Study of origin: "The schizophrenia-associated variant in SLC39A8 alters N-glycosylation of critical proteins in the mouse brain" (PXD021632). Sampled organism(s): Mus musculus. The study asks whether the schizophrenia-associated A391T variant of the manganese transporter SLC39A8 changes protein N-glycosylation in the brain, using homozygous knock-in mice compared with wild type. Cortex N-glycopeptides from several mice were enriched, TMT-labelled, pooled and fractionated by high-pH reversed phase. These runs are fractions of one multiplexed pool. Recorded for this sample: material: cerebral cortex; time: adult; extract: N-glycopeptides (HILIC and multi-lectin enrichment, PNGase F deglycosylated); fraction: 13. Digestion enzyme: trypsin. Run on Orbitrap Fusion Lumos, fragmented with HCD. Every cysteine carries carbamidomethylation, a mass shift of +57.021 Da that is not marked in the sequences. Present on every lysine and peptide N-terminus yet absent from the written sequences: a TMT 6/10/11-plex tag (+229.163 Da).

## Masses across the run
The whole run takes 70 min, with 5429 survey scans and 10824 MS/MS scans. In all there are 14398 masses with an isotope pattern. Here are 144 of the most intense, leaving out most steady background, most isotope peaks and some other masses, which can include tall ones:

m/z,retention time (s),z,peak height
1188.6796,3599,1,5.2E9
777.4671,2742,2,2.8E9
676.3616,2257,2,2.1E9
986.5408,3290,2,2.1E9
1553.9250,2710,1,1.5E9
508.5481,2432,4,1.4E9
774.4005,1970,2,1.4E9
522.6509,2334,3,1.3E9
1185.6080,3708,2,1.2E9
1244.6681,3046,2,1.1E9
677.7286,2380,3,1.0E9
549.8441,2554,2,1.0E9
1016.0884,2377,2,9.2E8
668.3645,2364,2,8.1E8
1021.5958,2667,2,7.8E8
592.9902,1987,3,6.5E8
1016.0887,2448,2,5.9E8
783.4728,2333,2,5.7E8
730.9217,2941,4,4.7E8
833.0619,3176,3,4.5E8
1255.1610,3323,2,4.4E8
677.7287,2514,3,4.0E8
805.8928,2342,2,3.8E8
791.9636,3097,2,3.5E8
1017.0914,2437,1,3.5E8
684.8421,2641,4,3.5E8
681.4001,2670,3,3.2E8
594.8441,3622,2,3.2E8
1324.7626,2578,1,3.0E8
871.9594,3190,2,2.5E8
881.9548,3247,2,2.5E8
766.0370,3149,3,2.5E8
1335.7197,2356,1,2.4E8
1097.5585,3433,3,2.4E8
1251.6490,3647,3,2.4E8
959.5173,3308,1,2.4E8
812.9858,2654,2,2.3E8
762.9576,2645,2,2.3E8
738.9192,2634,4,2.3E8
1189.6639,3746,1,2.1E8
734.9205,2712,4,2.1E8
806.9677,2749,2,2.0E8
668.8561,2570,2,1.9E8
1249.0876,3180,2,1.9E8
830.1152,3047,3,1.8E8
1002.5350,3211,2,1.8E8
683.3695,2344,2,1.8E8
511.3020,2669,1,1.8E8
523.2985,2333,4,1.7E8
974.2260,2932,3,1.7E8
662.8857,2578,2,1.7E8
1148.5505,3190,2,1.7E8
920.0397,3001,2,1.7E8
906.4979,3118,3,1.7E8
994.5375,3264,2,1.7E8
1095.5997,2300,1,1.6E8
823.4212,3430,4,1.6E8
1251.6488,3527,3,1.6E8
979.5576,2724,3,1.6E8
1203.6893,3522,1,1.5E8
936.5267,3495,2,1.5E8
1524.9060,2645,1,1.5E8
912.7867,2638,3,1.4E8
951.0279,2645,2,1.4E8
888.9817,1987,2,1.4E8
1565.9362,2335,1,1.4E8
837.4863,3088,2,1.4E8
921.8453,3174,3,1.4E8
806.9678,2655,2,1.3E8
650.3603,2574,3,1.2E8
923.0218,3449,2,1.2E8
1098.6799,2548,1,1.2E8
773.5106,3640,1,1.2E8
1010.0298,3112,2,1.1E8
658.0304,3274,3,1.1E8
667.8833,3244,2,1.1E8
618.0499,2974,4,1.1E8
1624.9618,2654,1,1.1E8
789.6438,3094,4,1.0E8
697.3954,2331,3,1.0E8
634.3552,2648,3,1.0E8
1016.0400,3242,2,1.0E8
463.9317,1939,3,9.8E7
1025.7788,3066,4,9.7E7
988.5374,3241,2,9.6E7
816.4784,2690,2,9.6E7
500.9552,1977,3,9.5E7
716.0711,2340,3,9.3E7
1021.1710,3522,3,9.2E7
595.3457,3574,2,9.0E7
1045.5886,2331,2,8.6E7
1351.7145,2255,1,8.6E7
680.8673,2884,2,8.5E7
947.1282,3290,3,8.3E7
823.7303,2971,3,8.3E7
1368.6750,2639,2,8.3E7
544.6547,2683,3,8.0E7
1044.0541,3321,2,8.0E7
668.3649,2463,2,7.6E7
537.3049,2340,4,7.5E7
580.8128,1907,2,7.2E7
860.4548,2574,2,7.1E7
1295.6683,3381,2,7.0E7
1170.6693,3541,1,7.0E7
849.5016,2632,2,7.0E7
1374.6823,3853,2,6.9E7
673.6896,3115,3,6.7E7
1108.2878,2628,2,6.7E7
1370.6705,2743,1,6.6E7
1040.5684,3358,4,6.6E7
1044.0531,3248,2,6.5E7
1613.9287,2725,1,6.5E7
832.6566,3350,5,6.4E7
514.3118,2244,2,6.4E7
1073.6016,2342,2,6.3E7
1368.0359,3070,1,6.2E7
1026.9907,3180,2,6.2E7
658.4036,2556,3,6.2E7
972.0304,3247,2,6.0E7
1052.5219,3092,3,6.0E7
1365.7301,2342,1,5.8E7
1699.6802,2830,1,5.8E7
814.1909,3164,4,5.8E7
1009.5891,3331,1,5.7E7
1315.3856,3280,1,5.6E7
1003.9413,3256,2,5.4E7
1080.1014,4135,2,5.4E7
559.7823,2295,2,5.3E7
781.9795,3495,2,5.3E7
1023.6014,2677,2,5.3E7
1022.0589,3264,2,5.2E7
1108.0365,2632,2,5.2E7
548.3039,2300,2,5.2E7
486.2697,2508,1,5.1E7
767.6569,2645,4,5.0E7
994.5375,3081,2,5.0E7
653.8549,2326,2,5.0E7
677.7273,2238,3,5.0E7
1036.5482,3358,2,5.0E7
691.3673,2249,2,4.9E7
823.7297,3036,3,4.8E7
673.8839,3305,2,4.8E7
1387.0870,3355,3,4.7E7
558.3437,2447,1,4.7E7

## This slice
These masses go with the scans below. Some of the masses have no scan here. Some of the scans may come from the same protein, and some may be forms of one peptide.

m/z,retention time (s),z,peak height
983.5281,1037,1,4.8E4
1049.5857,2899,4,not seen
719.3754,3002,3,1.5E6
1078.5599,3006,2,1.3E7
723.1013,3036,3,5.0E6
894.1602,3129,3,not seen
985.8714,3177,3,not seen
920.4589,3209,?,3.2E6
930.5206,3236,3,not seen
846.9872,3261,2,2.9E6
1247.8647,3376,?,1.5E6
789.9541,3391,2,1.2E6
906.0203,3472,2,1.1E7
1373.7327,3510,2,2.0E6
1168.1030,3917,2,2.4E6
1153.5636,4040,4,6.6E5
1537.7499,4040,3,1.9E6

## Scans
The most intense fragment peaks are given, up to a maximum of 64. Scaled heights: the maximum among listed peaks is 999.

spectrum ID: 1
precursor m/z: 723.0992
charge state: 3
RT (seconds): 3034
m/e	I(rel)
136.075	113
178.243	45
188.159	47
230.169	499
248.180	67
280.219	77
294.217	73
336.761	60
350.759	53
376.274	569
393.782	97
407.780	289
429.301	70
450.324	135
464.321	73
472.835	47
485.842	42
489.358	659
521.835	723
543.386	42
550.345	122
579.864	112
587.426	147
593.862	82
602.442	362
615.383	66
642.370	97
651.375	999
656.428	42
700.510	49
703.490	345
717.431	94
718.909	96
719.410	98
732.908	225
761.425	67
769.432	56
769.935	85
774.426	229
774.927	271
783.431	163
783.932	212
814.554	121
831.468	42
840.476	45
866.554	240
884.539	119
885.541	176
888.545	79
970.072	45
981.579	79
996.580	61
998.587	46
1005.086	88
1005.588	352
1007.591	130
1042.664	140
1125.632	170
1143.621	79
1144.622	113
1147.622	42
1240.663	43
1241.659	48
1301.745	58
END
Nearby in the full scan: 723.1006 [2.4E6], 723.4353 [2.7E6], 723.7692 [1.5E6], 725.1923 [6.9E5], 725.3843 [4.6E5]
Peak annotations: Imm-Y (136.075) | cleaved tag (230.169) | b1++ (294.217) | b2++ (350.759) | y1 (376.274) | b3++ (407.780) | b4++ (464.321) | y2 (489.358) | b5++ (521.835) | b6++ (550.345) | b1 (587.426) | b7++ (593.862) | y3 (602.442) | b8-H2O++ (642.370) | b8++ (651.375) | b2 (700.510) | y4 (703.490) | precursor-NH3+++ (717.431) | b9++ (732.908) | b10-H2O++ (774.426) | b10-H2O++ M+1 (774.927) | b10++ (783.431) | b10++ M+1 (783.932) | b3 (814.554) | y5 (866.554) | y6 (981.579) | b5 (1042.664) | y8 (1125.632) | y9 (1240.663) | y9 M+1 (1241.659) | b8 (1301.745)
Peptide matches:
- KLNLDGSN[+0.9840]YTLLK, probability 0.99
Protein: Prolow-density lipoprotein receptor-related protein 1 (Lrp1, Q91ZX7)

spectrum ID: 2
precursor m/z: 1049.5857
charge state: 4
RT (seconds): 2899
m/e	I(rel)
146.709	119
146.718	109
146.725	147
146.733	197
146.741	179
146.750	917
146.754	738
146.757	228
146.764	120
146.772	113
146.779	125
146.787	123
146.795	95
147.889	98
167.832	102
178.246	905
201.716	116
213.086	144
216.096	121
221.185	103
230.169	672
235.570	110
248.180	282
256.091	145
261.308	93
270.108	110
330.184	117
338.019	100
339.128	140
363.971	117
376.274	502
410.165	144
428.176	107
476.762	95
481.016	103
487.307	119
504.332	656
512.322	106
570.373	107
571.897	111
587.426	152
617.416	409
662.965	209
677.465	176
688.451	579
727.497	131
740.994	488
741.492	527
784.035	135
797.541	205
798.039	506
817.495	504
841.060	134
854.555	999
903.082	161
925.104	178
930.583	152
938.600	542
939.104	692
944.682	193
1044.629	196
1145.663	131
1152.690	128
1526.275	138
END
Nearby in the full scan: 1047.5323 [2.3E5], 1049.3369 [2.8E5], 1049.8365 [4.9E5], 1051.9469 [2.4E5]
Peak annotations: int GSA (216.096) | cleaved tag (230.169) | int PDG (270.108) | y1 (376.274) | int PDGSA (428.176) | y2-NH3 (487.307) | y2 (504.332) | b4++ (571.897) | b1 (587.426) | y3 (617.416) | y4 (688.451) | b7++ (740.994) | b7++ M+1 (741.492) | b8++ (797.541) | b8++ M+1 (798.039) | y5 (817.495) | b9++ (854.555) | b10++ (903.082) | y6 (930.583) | b11++ (938.600) | b11++ M+1 (939.104) | b2 (944.682) | y7 (1044.629) | y8 (1145.663)
Peptide matches:
- KKPTPIQLNPAPDGSAVN[+0.9840]GTSSAETNLEALQK isolated at M+1, probability 0.80
Protein: Dual specificity mitogen-activated protein kinase kinase 1 (Map2k1, P31938), if the peptide is right

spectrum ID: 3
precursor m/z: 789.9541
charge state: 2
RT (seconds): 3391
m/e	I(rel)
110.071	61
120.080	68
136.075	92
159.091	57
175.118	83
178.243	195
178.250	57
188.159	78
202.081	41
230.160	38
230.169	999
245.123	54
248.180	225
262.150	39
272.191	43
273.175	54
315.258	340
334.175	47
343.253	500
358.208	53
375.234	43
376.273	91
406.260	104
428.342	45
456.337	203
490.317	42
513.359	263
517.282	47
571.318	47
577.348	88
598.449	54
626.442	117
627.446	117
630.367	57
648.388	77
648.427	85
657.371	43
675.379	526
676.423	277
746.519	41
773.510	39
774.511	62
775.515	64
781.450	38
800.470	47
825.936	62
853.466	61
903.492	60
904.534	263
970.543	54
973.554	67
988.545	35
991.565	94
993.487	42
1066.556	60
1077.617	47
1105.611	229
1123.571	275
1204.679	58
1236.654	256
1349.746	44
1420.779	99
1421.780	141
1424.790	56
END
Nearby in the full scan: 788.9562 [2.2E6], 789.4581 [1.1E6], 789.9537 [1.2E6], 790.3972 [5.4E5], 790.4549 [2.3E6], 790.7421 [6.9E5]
Peak annotations: Imm-Y (136.075) | y1 (175.118) | int SN (202.081) | cleaved tag (230.169) | y2-NH3 (245.123) | y2 (262.150) | a1 (315.258) | int LGY (334.175) | b1 (343.253) | y3-NH3 (358.208) | y3 (375.234) | a2 (428.342) | b2 (456.337) | b3 (513.359) | y5-NH3 (571.318) | a4 (648.427) | y6-H2O (657.371) | y6 (675.379) | b4 (676.423) | precursor-NH3++ (781.450) | y8 (903.492) | b6 (904.534) | b7-H2O (973.554) | b7 (991.565) | y9 (1066.556) | a8 (1077.617) | b8 (1105.611) | y10 (1123.571) | b9 (1204.679) | y11 (1236.654)
Peptide matches:
- ILGYLN[+0.9840]SNVLSR, probability 0.99
Protein: Sodium-dependent neutral amino acid transporter SLC6A17 (Slc6a17, Q8BJI1)

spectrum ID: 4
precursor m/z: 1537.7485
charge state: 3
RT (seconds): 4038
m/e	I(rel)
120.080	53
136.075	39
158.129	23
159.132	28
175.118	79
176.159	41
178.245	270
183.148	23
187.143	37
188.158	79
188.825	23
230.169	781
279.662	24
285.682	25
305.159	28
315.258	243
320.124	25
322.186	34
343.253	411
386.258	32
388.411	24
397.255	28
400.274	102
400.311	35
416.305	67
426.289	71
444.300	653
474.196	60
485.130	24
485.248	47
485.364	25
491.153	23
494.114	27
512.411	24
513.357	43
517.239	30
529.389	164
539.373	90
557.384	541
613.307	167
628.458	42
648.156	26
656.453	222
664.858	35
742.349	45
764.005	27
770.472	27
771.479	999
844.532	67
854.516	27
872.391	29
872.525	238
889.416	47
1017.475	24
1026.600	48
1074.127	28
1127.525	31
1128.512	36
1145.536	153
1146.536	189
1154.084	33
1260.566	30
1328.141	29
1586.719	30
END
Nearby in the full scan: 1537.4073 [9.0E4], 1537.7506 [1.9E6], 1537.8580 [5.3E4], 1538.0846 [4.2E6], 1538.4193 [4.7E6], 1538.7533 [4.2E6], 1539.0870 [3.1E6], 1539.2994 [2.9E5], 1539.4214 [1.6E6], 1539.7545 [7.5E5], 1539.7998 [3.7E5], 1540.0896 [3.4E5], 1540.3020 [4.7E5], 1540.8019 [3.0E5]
Peak annotations: Imm-F (120.080) | Imm-Y (136.075) | y1 (175.118) | cleaved tag (230.169) | y2-NH3 (305.159) | a1 (315.258) | int FGD (320.124) | y2 (322.186) | b1 (343.253) | a2 (416.305) | b2-H2O (426.289) | b2 (444.300) | int PGFGD (474.196) | y3 (485.248) | int NSEC (491.153) | a3 (529.389) | b3-H2O (539.373) | b3 (557.384) | y4 (613.307) | a4 (628.458) | b4 (656.453) | y5 (742.349) | b5 (771.479) | a6 (844.532) | b6-H2O (854.516) | y6-NH3 (872.391) | b6 (872.525) | y6 (889.416) | y7 (1017.475) | b8 (1026.600) | y8-H2O (1127.525) | y8-NH3 (1128.512) | y8 (1145.536) | y8 M+1 (1146.536) | y9 (1260.566)
Peptide matches:
- LTIVDTPGFGDAVNNSECWKPITDYVDQQFEQYFR, probability 0.90
Protein: Septin-5 (Septin5, Q9Z2Q6)

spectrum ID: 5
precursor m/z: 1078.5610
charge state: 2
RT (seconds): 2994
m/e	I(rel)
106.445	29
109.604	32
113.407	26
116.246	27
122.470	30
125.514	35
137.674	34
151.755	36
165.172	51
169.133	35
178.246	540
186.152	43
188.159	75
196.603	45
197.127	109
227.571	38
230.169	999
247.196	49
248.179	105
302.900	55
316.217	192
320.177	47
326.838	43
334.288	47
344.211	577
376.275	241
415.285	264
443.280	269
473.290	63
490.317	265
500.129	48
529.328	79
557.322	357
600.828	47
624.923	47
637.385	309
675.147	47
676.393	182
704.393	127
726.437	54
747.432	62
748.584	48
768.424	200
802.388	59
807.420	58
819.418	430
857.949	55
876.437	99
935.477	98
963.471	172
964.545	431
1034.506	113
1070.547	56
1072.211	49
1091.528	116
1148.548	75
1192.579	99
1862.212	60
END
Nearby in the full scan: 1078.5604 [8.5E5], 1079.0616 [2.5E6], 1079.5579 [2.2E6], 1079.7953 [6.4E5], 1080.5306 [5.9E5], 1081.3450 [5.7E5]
Peak annotations: int PV-CO (169.133) | int PV (197.127) | cleaved tag (230.169) | a1 (316.217) | b1 (344.211) | y1 (376.275) | a2 (415.285) | b2 (443.280) | y2-NH3 (473.290) | y2 (490.317) | a3 (529.328) | b3 (557.322) | y3 (637.385) | a4 (676.393) | b4 (704.393) | y4 (768.424) | b5-NH3 (802.388) | b5 (819.418) | b6 (876.437) | a7 (935.477) | b7 (963.471) | y6 (964.545) | b8 (1034.506) | b9 (1091.528) | b10 (1192.579)
Peptide matches:
- NVNFN[+0.9840]GSAGTPVMFNK, probability 0.99
Protein: Metabotropic glutamate receptor 7 (Grm7, Q68ED2)

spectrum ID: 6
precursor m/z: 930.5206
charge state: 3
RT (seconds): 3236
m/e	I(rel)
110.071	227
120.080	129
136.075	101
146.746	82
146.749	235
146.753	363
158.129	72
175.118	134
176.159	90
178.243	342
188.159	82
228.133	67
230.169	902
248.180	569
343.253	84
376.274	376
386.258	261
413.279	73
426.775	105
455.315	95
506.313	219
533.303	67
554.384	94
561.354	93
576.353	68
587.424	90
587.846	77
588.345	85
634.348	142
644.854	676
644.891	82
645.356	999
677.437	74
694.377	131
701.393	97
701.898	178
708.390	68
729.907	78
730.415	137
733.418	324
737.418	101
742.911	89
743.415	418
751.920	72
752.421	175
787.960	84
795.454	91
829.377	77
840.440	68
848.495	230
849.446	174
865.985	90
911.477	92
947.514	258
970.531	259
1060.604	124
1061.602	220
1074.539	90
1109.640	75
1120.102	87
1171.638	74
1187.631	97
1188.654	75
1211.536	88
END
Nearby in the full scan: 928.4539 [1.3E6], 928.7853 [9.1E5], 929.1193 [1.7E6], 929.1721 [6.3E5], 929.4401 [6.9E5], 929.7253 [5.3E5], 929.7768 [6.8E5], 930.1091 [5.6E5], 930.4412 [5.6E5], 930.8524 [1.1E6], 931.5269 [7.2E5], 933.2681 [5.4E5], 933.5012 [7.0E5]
Peak annotations: Imm-H (110.071) | Imm-Y (136.075) | y1 (175.118) | cleaved tag (230.169) | b3++ (426.775) | y5 (533.303) | b1 (587.424) | y6 (634.348) | b7++ (644.854) | b7++ M+1 (645.356) | b8++ (701.393) | y7 (733.418) | b9-H2O++ (742.911) | b9++ (751.920) | y9 (947.514) | y10 (1060.604) | y11-NH3 (1171.638) | y11 (1188.654)
Peptide matches:
- KHQGTYN[+0.9840]LTVQIVN[+0.9840]VTIASSR, probability 0.50
- KHQ[+0.9840]GTYNLTVQIVN[+0.9840]VTIASSR, probability 0.35
The doubt is over which residue is modified.
Protein: UPF0606 protein KIAA1549 (Kiaa1549, Q68FD9)

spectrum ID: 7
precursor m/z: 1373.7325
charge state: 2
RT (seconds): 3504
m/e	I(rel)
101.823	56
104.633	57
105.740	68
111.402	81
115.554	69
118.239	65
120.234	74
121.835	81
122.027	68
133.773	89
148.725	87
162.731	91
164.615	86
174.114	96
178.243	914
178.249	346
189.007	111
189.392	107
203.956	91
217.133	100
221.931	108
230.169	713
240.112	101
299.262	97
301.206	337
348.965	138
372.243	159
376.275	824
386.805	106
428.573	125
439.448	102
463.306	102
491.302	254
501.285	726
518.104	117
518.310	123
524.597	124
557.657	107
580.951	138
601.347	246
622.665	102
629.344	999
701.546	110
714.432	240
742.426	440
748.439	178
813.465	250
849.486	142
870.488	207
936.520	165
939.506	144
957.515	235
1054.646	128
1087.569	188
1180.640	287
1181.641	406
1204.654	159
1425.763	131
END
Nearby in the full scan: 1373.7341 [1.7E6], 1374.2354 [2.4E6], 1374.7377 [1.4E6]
Peak annotations: cleaved tag (230.169) | b1 (301.206) | b2 (372.243) | y1 (376.275) | y2 (491.302) | b3 (501.285) | a4 (601.347) | b4 (629.344) | a5 (714.432) | b5 (742.426) | y5 (748.439) | b6 (813.465) | y6 (849.486) | b7 (870.488) | y7 (936.520) | b8-H2O (939.506) | b8 (957.515) | b9-NH3 (1087.569) | y9 (1180.640) | y9 M+1 (1181.641)
Peptide matches:
- AAEQIAGSFVYSIPFSTGTVN[+0.9840]K, probability 0.99
Protein: Voltage-dependent calcium channel subunit alpha-2/delta-3 (Cacna2d3, Q9Z1L5)

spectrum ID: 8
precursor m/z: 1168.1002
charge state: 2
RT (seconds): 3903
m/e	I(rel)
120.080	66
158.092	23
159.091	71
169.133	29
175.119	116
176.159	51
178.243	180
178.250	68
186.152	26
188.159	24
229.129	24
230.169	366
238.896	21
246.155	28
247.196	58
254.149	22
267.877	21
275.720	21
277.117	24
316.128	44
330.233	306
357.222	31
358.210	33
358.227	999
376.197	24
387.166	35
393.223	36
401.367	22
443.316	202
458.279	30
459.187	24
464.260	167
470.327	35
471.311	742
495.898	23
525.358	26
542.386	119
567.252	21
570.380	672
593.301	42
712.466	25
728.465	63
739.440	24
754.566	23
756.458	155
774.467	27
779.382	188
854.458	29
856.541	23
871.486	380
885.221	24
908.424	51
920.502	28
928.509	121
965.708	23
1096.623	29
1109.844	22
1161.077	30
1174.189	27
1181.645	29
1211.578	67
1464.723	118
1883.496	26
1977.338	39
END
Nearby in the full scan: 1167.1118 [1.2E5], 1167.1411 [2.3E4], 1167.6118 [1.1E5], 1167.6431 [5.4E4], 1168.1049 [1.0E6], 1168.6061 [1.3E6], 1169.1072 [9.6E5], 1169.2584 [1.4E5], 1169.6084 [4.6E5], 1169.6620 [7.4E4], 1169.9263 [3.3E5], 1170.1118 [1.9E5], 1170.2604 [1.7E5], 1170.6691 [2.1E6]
Peak annotations: Imm-F (120.080) | y1-NH3 (158.092) | Imm-W (159.091) | y1 (175.119) | y2-NH3 (229.129) | cleaved tag (230.169) | y2 (246.155) | int GPV (254.149) | int FE (277.117) | int EW (316.128) | a1 (330.233) | b1 (358.227) | y3-NH3 (376.197) | int WEA (387.166) | y3 (393.223) | a2 (443.316) | y4 (464.260) | b2 (471.311) | a3 (542.386) | b3 (570.380) | y5 (593.301) | a4 (728.465) | b4 (756.458) | y6 (779.382) | b5-NH3 (854.458) | b5 (871.486) | y7 (908.424) | b6 (928.509) | b9 (1181.645) | y10 (1211.578) | y13 (1464.723)
Peptide matches:
- QIVWN[+0.9840]GPVGVFEWEAFAR, probability 0.99
Protein: Phosphoglycerate kinase 1 (Pgk1, P09411)

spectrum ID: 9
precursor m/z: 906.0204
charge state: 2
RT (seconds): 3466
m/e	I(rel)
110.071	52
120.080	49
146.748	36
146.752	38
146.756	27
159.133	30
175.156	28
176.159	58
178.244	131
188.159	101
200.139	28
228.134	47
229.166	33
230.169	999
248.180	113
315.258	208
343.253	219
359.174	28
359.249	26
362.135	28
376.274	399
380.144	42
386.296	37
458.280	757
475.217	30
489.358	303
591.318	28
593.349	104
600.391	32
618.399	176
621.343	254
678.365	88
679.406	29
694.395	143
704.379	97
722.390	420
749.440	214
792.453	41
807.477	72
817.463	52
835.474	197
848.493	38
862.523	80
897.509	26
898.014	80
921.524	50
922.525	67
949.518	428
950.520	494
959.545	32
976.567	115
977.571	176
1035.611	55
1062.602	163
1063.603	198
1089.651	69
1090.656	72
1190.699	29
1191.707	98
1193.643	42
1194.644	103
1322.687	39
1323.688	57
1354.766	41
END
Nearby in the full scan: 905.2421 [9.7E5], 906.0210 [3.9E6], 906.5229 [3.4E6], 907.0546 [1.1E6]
Peak annotations: int IN-CO (200.139) | int IN (228.134) | cleaved tag (230.169) | a1 (315.258) | b1 (343.253) | int NIM (359.174) | y1-NH3 (359.249) | int N[+0.9840]YT-H2O (362.135) | y1 (376.274) | int N[+0.9840]YT (380.144) | b2 (458.280) | y2 (489.358) | a3 (593.349) | y3-H2O (600.391) | y3 (618.399) | b3 (621.343) | a4 (694.395) | b4-H2O (704.379) | b4 (722.390) | y4 (749.440) | a5 (807.477) | b5-H2O (817.463) | b5 (835.474) | y5 (862.523) | precursor-NH3++ (897.509) | a6 (921.524) | b6 (949.518) | b6 M+1 (950.520) | y6-NH3 (959.545) | y6 (976.567) | b7 (1062.602) | b7 M+1 (1063.603) | y7 (1089.651) | y7 M+1 (1090.656) | y8 (1190.699) | b8 (1193.643) | b9 (1322.687) | b9 M+1 (1323.688)
Peptide matches:
- IN[+0.9840]YTINIMELK, probability 0.99
Protein: Glutamate receptor 2 (Gria2, P23819)

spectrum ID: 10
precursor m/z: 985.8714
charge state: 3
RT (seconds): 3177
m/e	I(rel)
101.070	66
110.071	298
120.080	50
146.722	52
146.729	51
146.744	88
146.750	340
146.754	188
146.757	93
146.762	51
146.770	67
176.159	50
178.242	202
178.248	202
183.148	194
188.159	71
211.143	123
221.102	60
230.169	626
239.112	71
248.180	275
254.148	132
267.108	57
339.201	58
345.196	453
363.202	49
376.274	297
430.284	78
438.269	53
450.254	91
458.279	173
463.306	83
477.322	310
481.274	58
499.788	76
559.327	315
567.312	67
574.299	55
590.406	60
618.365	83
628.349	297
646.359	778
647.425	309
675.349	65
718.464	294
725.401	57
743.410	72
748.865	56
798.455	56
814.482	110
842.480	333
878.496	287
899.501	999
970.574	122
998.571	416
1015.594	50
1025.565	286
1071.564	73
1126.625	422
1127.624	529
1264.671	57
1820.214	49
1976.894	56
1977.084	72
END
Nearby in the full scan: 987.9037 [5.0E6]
Peak annotations: Imm-Q (101.070) | Imm-H (110.071) | Imm-F (120.080) | int PI-CO (183.148) | int PI (211.143) | int HT-H2O (221.102) | cleaved tag (230.169) | int HT (239.112) | int PVG (254.148) | int EH (267.108) | int QPI (339.201) | b1 (345.196) | y1 (376.274) | a2 (430.284) | int VQPI (438.269) | b2 (458.279) | y2 (477.322) | int PVGVQ (481.274) | b3 (559.327) | int PILNE (567.312) | y3 (590.406) | a4 (618.365) | b4-H2O (628.349) | b4 (646.359) | y4 (647.425) | y5 (718.464) | b5-H2O (725.401) | b5 (743.410) | a6 (814.482) | b6 (842.480) | y6 (878.496) | b7 (899.501) | a8 (970.574) | b8 (998.571) | y7 (1025.565) | b9 (1126.625) | b9 M+1 (1127.624)
Peptide matches:
- N[+0.9840]LTSPVGVQPILNEHTFCAGLTK, probability 0.99
Protein: Haptoglobin (Hp, Q61646)

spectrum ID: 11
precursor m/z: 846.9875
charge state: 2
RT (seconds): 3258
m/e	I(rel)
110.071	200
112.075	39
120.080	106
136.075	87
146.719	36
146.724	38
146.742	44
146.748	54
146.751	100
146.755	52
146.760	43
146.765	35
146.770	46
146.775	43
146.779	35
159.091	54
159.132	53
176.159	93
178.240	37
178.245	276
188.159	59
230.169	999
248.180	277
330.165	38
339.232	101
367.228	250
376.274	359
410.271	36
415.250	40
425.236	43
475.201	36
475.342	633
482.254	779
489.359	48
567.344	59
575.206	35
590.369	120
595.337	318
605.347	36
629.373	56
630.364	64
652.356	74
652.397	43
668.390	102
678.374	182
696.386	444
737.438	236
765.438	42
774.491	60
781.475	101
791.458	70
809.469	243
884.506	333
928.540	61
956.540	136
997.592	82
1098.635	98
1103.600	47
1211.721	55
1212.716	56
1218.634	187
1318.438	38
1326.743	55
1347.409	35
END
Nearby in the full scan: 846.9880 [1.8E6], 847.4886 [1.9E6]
Peak annotations: Imm-H (110.071) | Imm-F (120.080) | cleaved tag (230.169) | int N[+0.9840]LT (330.165) | a1 (339.232) | b1 (367.228) | y1 (376.274) | y2 (475.342) | b2 (482.254) | a3 (567.344) | y3 (590.369) | b3 (595.337) | a4 (668.390) | b4-H2O (678.374) | b4 (696.386) | y4 (737.438) | a5 (781.475) | b5-H2O (791.458) | b5 (809.469) | y5 (884.506) | a6 (928.540) | b6 (956.540) | y6 (997.592) | y7 (1098.635) | b7 (1103.600) | y8 (1211.721) | y8 M+1 (1212.716) | b8 (1218.634) | y9 (1326.743)
Peptide matches:
- HN[+0.9840]LTIFFDVK, probability 0.99
Protein: Glycerophosphodiester phosphodiesterase 1 (Gde1, Q9JL56)

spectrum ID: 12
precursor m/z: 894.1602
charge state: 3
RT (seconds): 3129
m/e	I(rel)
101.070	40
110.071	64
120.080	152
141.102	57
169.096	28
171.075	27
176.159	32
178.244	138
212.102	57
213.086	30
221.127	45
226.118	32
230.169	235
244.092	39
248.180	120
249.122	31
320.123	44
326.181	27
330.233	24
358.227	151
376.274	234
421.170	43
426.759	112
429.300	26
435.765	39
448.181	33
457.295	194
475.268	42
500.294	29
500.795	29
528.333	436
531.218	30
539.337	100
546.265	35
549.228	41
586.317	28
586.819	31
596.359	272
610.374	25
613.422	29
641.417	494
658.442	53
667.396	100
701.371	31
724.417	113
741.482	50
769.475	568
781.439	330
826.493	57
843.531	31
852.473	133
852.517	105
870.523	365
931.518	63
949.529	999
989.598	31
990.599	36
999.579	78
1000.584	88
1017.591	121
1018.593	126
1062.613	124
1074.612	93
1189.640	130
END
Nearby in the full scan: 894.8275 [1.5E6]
Peak annotations: Imm-Q (101.070) | Imm-F (120.080) | int PA-CO (141.102) | int PA (169.096) | int TF-CO (221.127) | int PAG (226.118) | cleaved tag (230.169) | int N[+0.9840]Q (244.092) | int TF (249.122) | int FGN[+0.9840] (320.123) | a1 (330.233) | b1 (358.227) | y1 (376.274) | int TFGN[+0.9840] (421.170) | a2 (429.300) | int FGN[+0.9840]Q (448.181) | b2 (457.295) | y8++ (475.268) | b3 (528.333) | y2 (539.337) | y3 (596.359) | a4 (613.422) | b4 (641.417) | y4 (667.396) | y5 (724.417) | a5 (741.482) | b5 (769.475) | y6 (781.439) | y7 (852.473) | b6-H2O (852.517) | b6 (870.523) | y8 (949.529) | a7 (989.598) | a7 M+1 (990.599) | b7-H2O (999.579) | b7-H2O M+1 (1000.584) | b7 (1017.591) | b7 M+1 (1018.593) | y9 (1062.613) | b8 (1074.612) | b9 (1189.640)
Peptide matches:
- QVALQTFGN[+0.9840]QTSIIPAGGAGYK, probability 0.95
Protein: Golgi-resident adenosine 3',5'-bisphosphate 3'-phosphatase (Bpnt2, Q80V26)

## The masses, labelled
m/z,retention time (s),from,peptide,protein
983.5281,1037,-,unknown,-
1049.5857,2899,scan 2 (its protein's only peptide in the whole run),KKPTPIQLNPAPDGSAVN[+0.9840]GTSSAETNLEALQK isolated at M+1 (uncertain),"Map2k1, if the peptide is right (rests on one peptide)"
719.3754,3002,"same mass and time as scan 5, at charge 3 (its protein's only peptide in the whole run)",NVNFN[+0.9840]GSAGTPVMFNK,Grm7 (rests on one peptide)
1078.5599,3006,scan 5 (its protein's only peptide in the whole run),NVNFN[+0.9840]GSAGTPVMFNK,Grm7 (rests on one peptide)
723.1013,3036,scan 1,KLNLDGSN[+0.9840]YTLLK,Lrp1
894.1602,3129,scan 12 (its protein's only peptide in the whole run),QVALQTFGN[+0.9840]QTSIIPAGGAGYK,Bpnt2 (rests on one peptide)
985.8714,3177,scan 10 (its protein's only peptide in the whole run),N[+0.9840]LTSPVGVQPILNEHTFCAGLTK,Hp (rests on one peptide)
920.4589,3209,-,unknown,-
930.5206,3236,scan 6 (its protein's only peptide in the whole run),KHQGTYN[+0.9840]LTVQIVN[+0.9840]VTIASSR (site uncertain),Kiaa1549 (rests on one peptide)
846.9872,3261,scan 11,HN[+0.9840]LTIFFDVK,Gde1
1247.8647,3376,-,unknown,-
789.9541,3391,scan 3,ILGYLN[+0.9840]SNVLSR,Slc6a17
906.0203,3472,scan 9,IN[+0.9840]YTINIMELK,Gria2
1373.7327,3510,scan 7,AAEQIAGSFVYSIPFSTGTVN[+0.9840]K,Cacna2d3
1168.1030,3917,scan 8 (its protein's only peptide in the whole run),QIVWN[+0.9840]GPVGVFEWEAFAR,Pgk1 (rests on one peptide)
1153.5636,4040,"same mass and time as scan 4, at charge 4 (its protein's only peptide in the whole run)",LTIVDTPGFGDAVNNSECWKPITDYVDQQFEQYFR,Septin5 (rests on one peptide)
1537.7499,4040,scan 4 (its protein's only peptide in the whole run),LTIVDTPGFGDAVNNSECWKPITDYVDQQFEQYFR,Septin5 (rests on one peptide)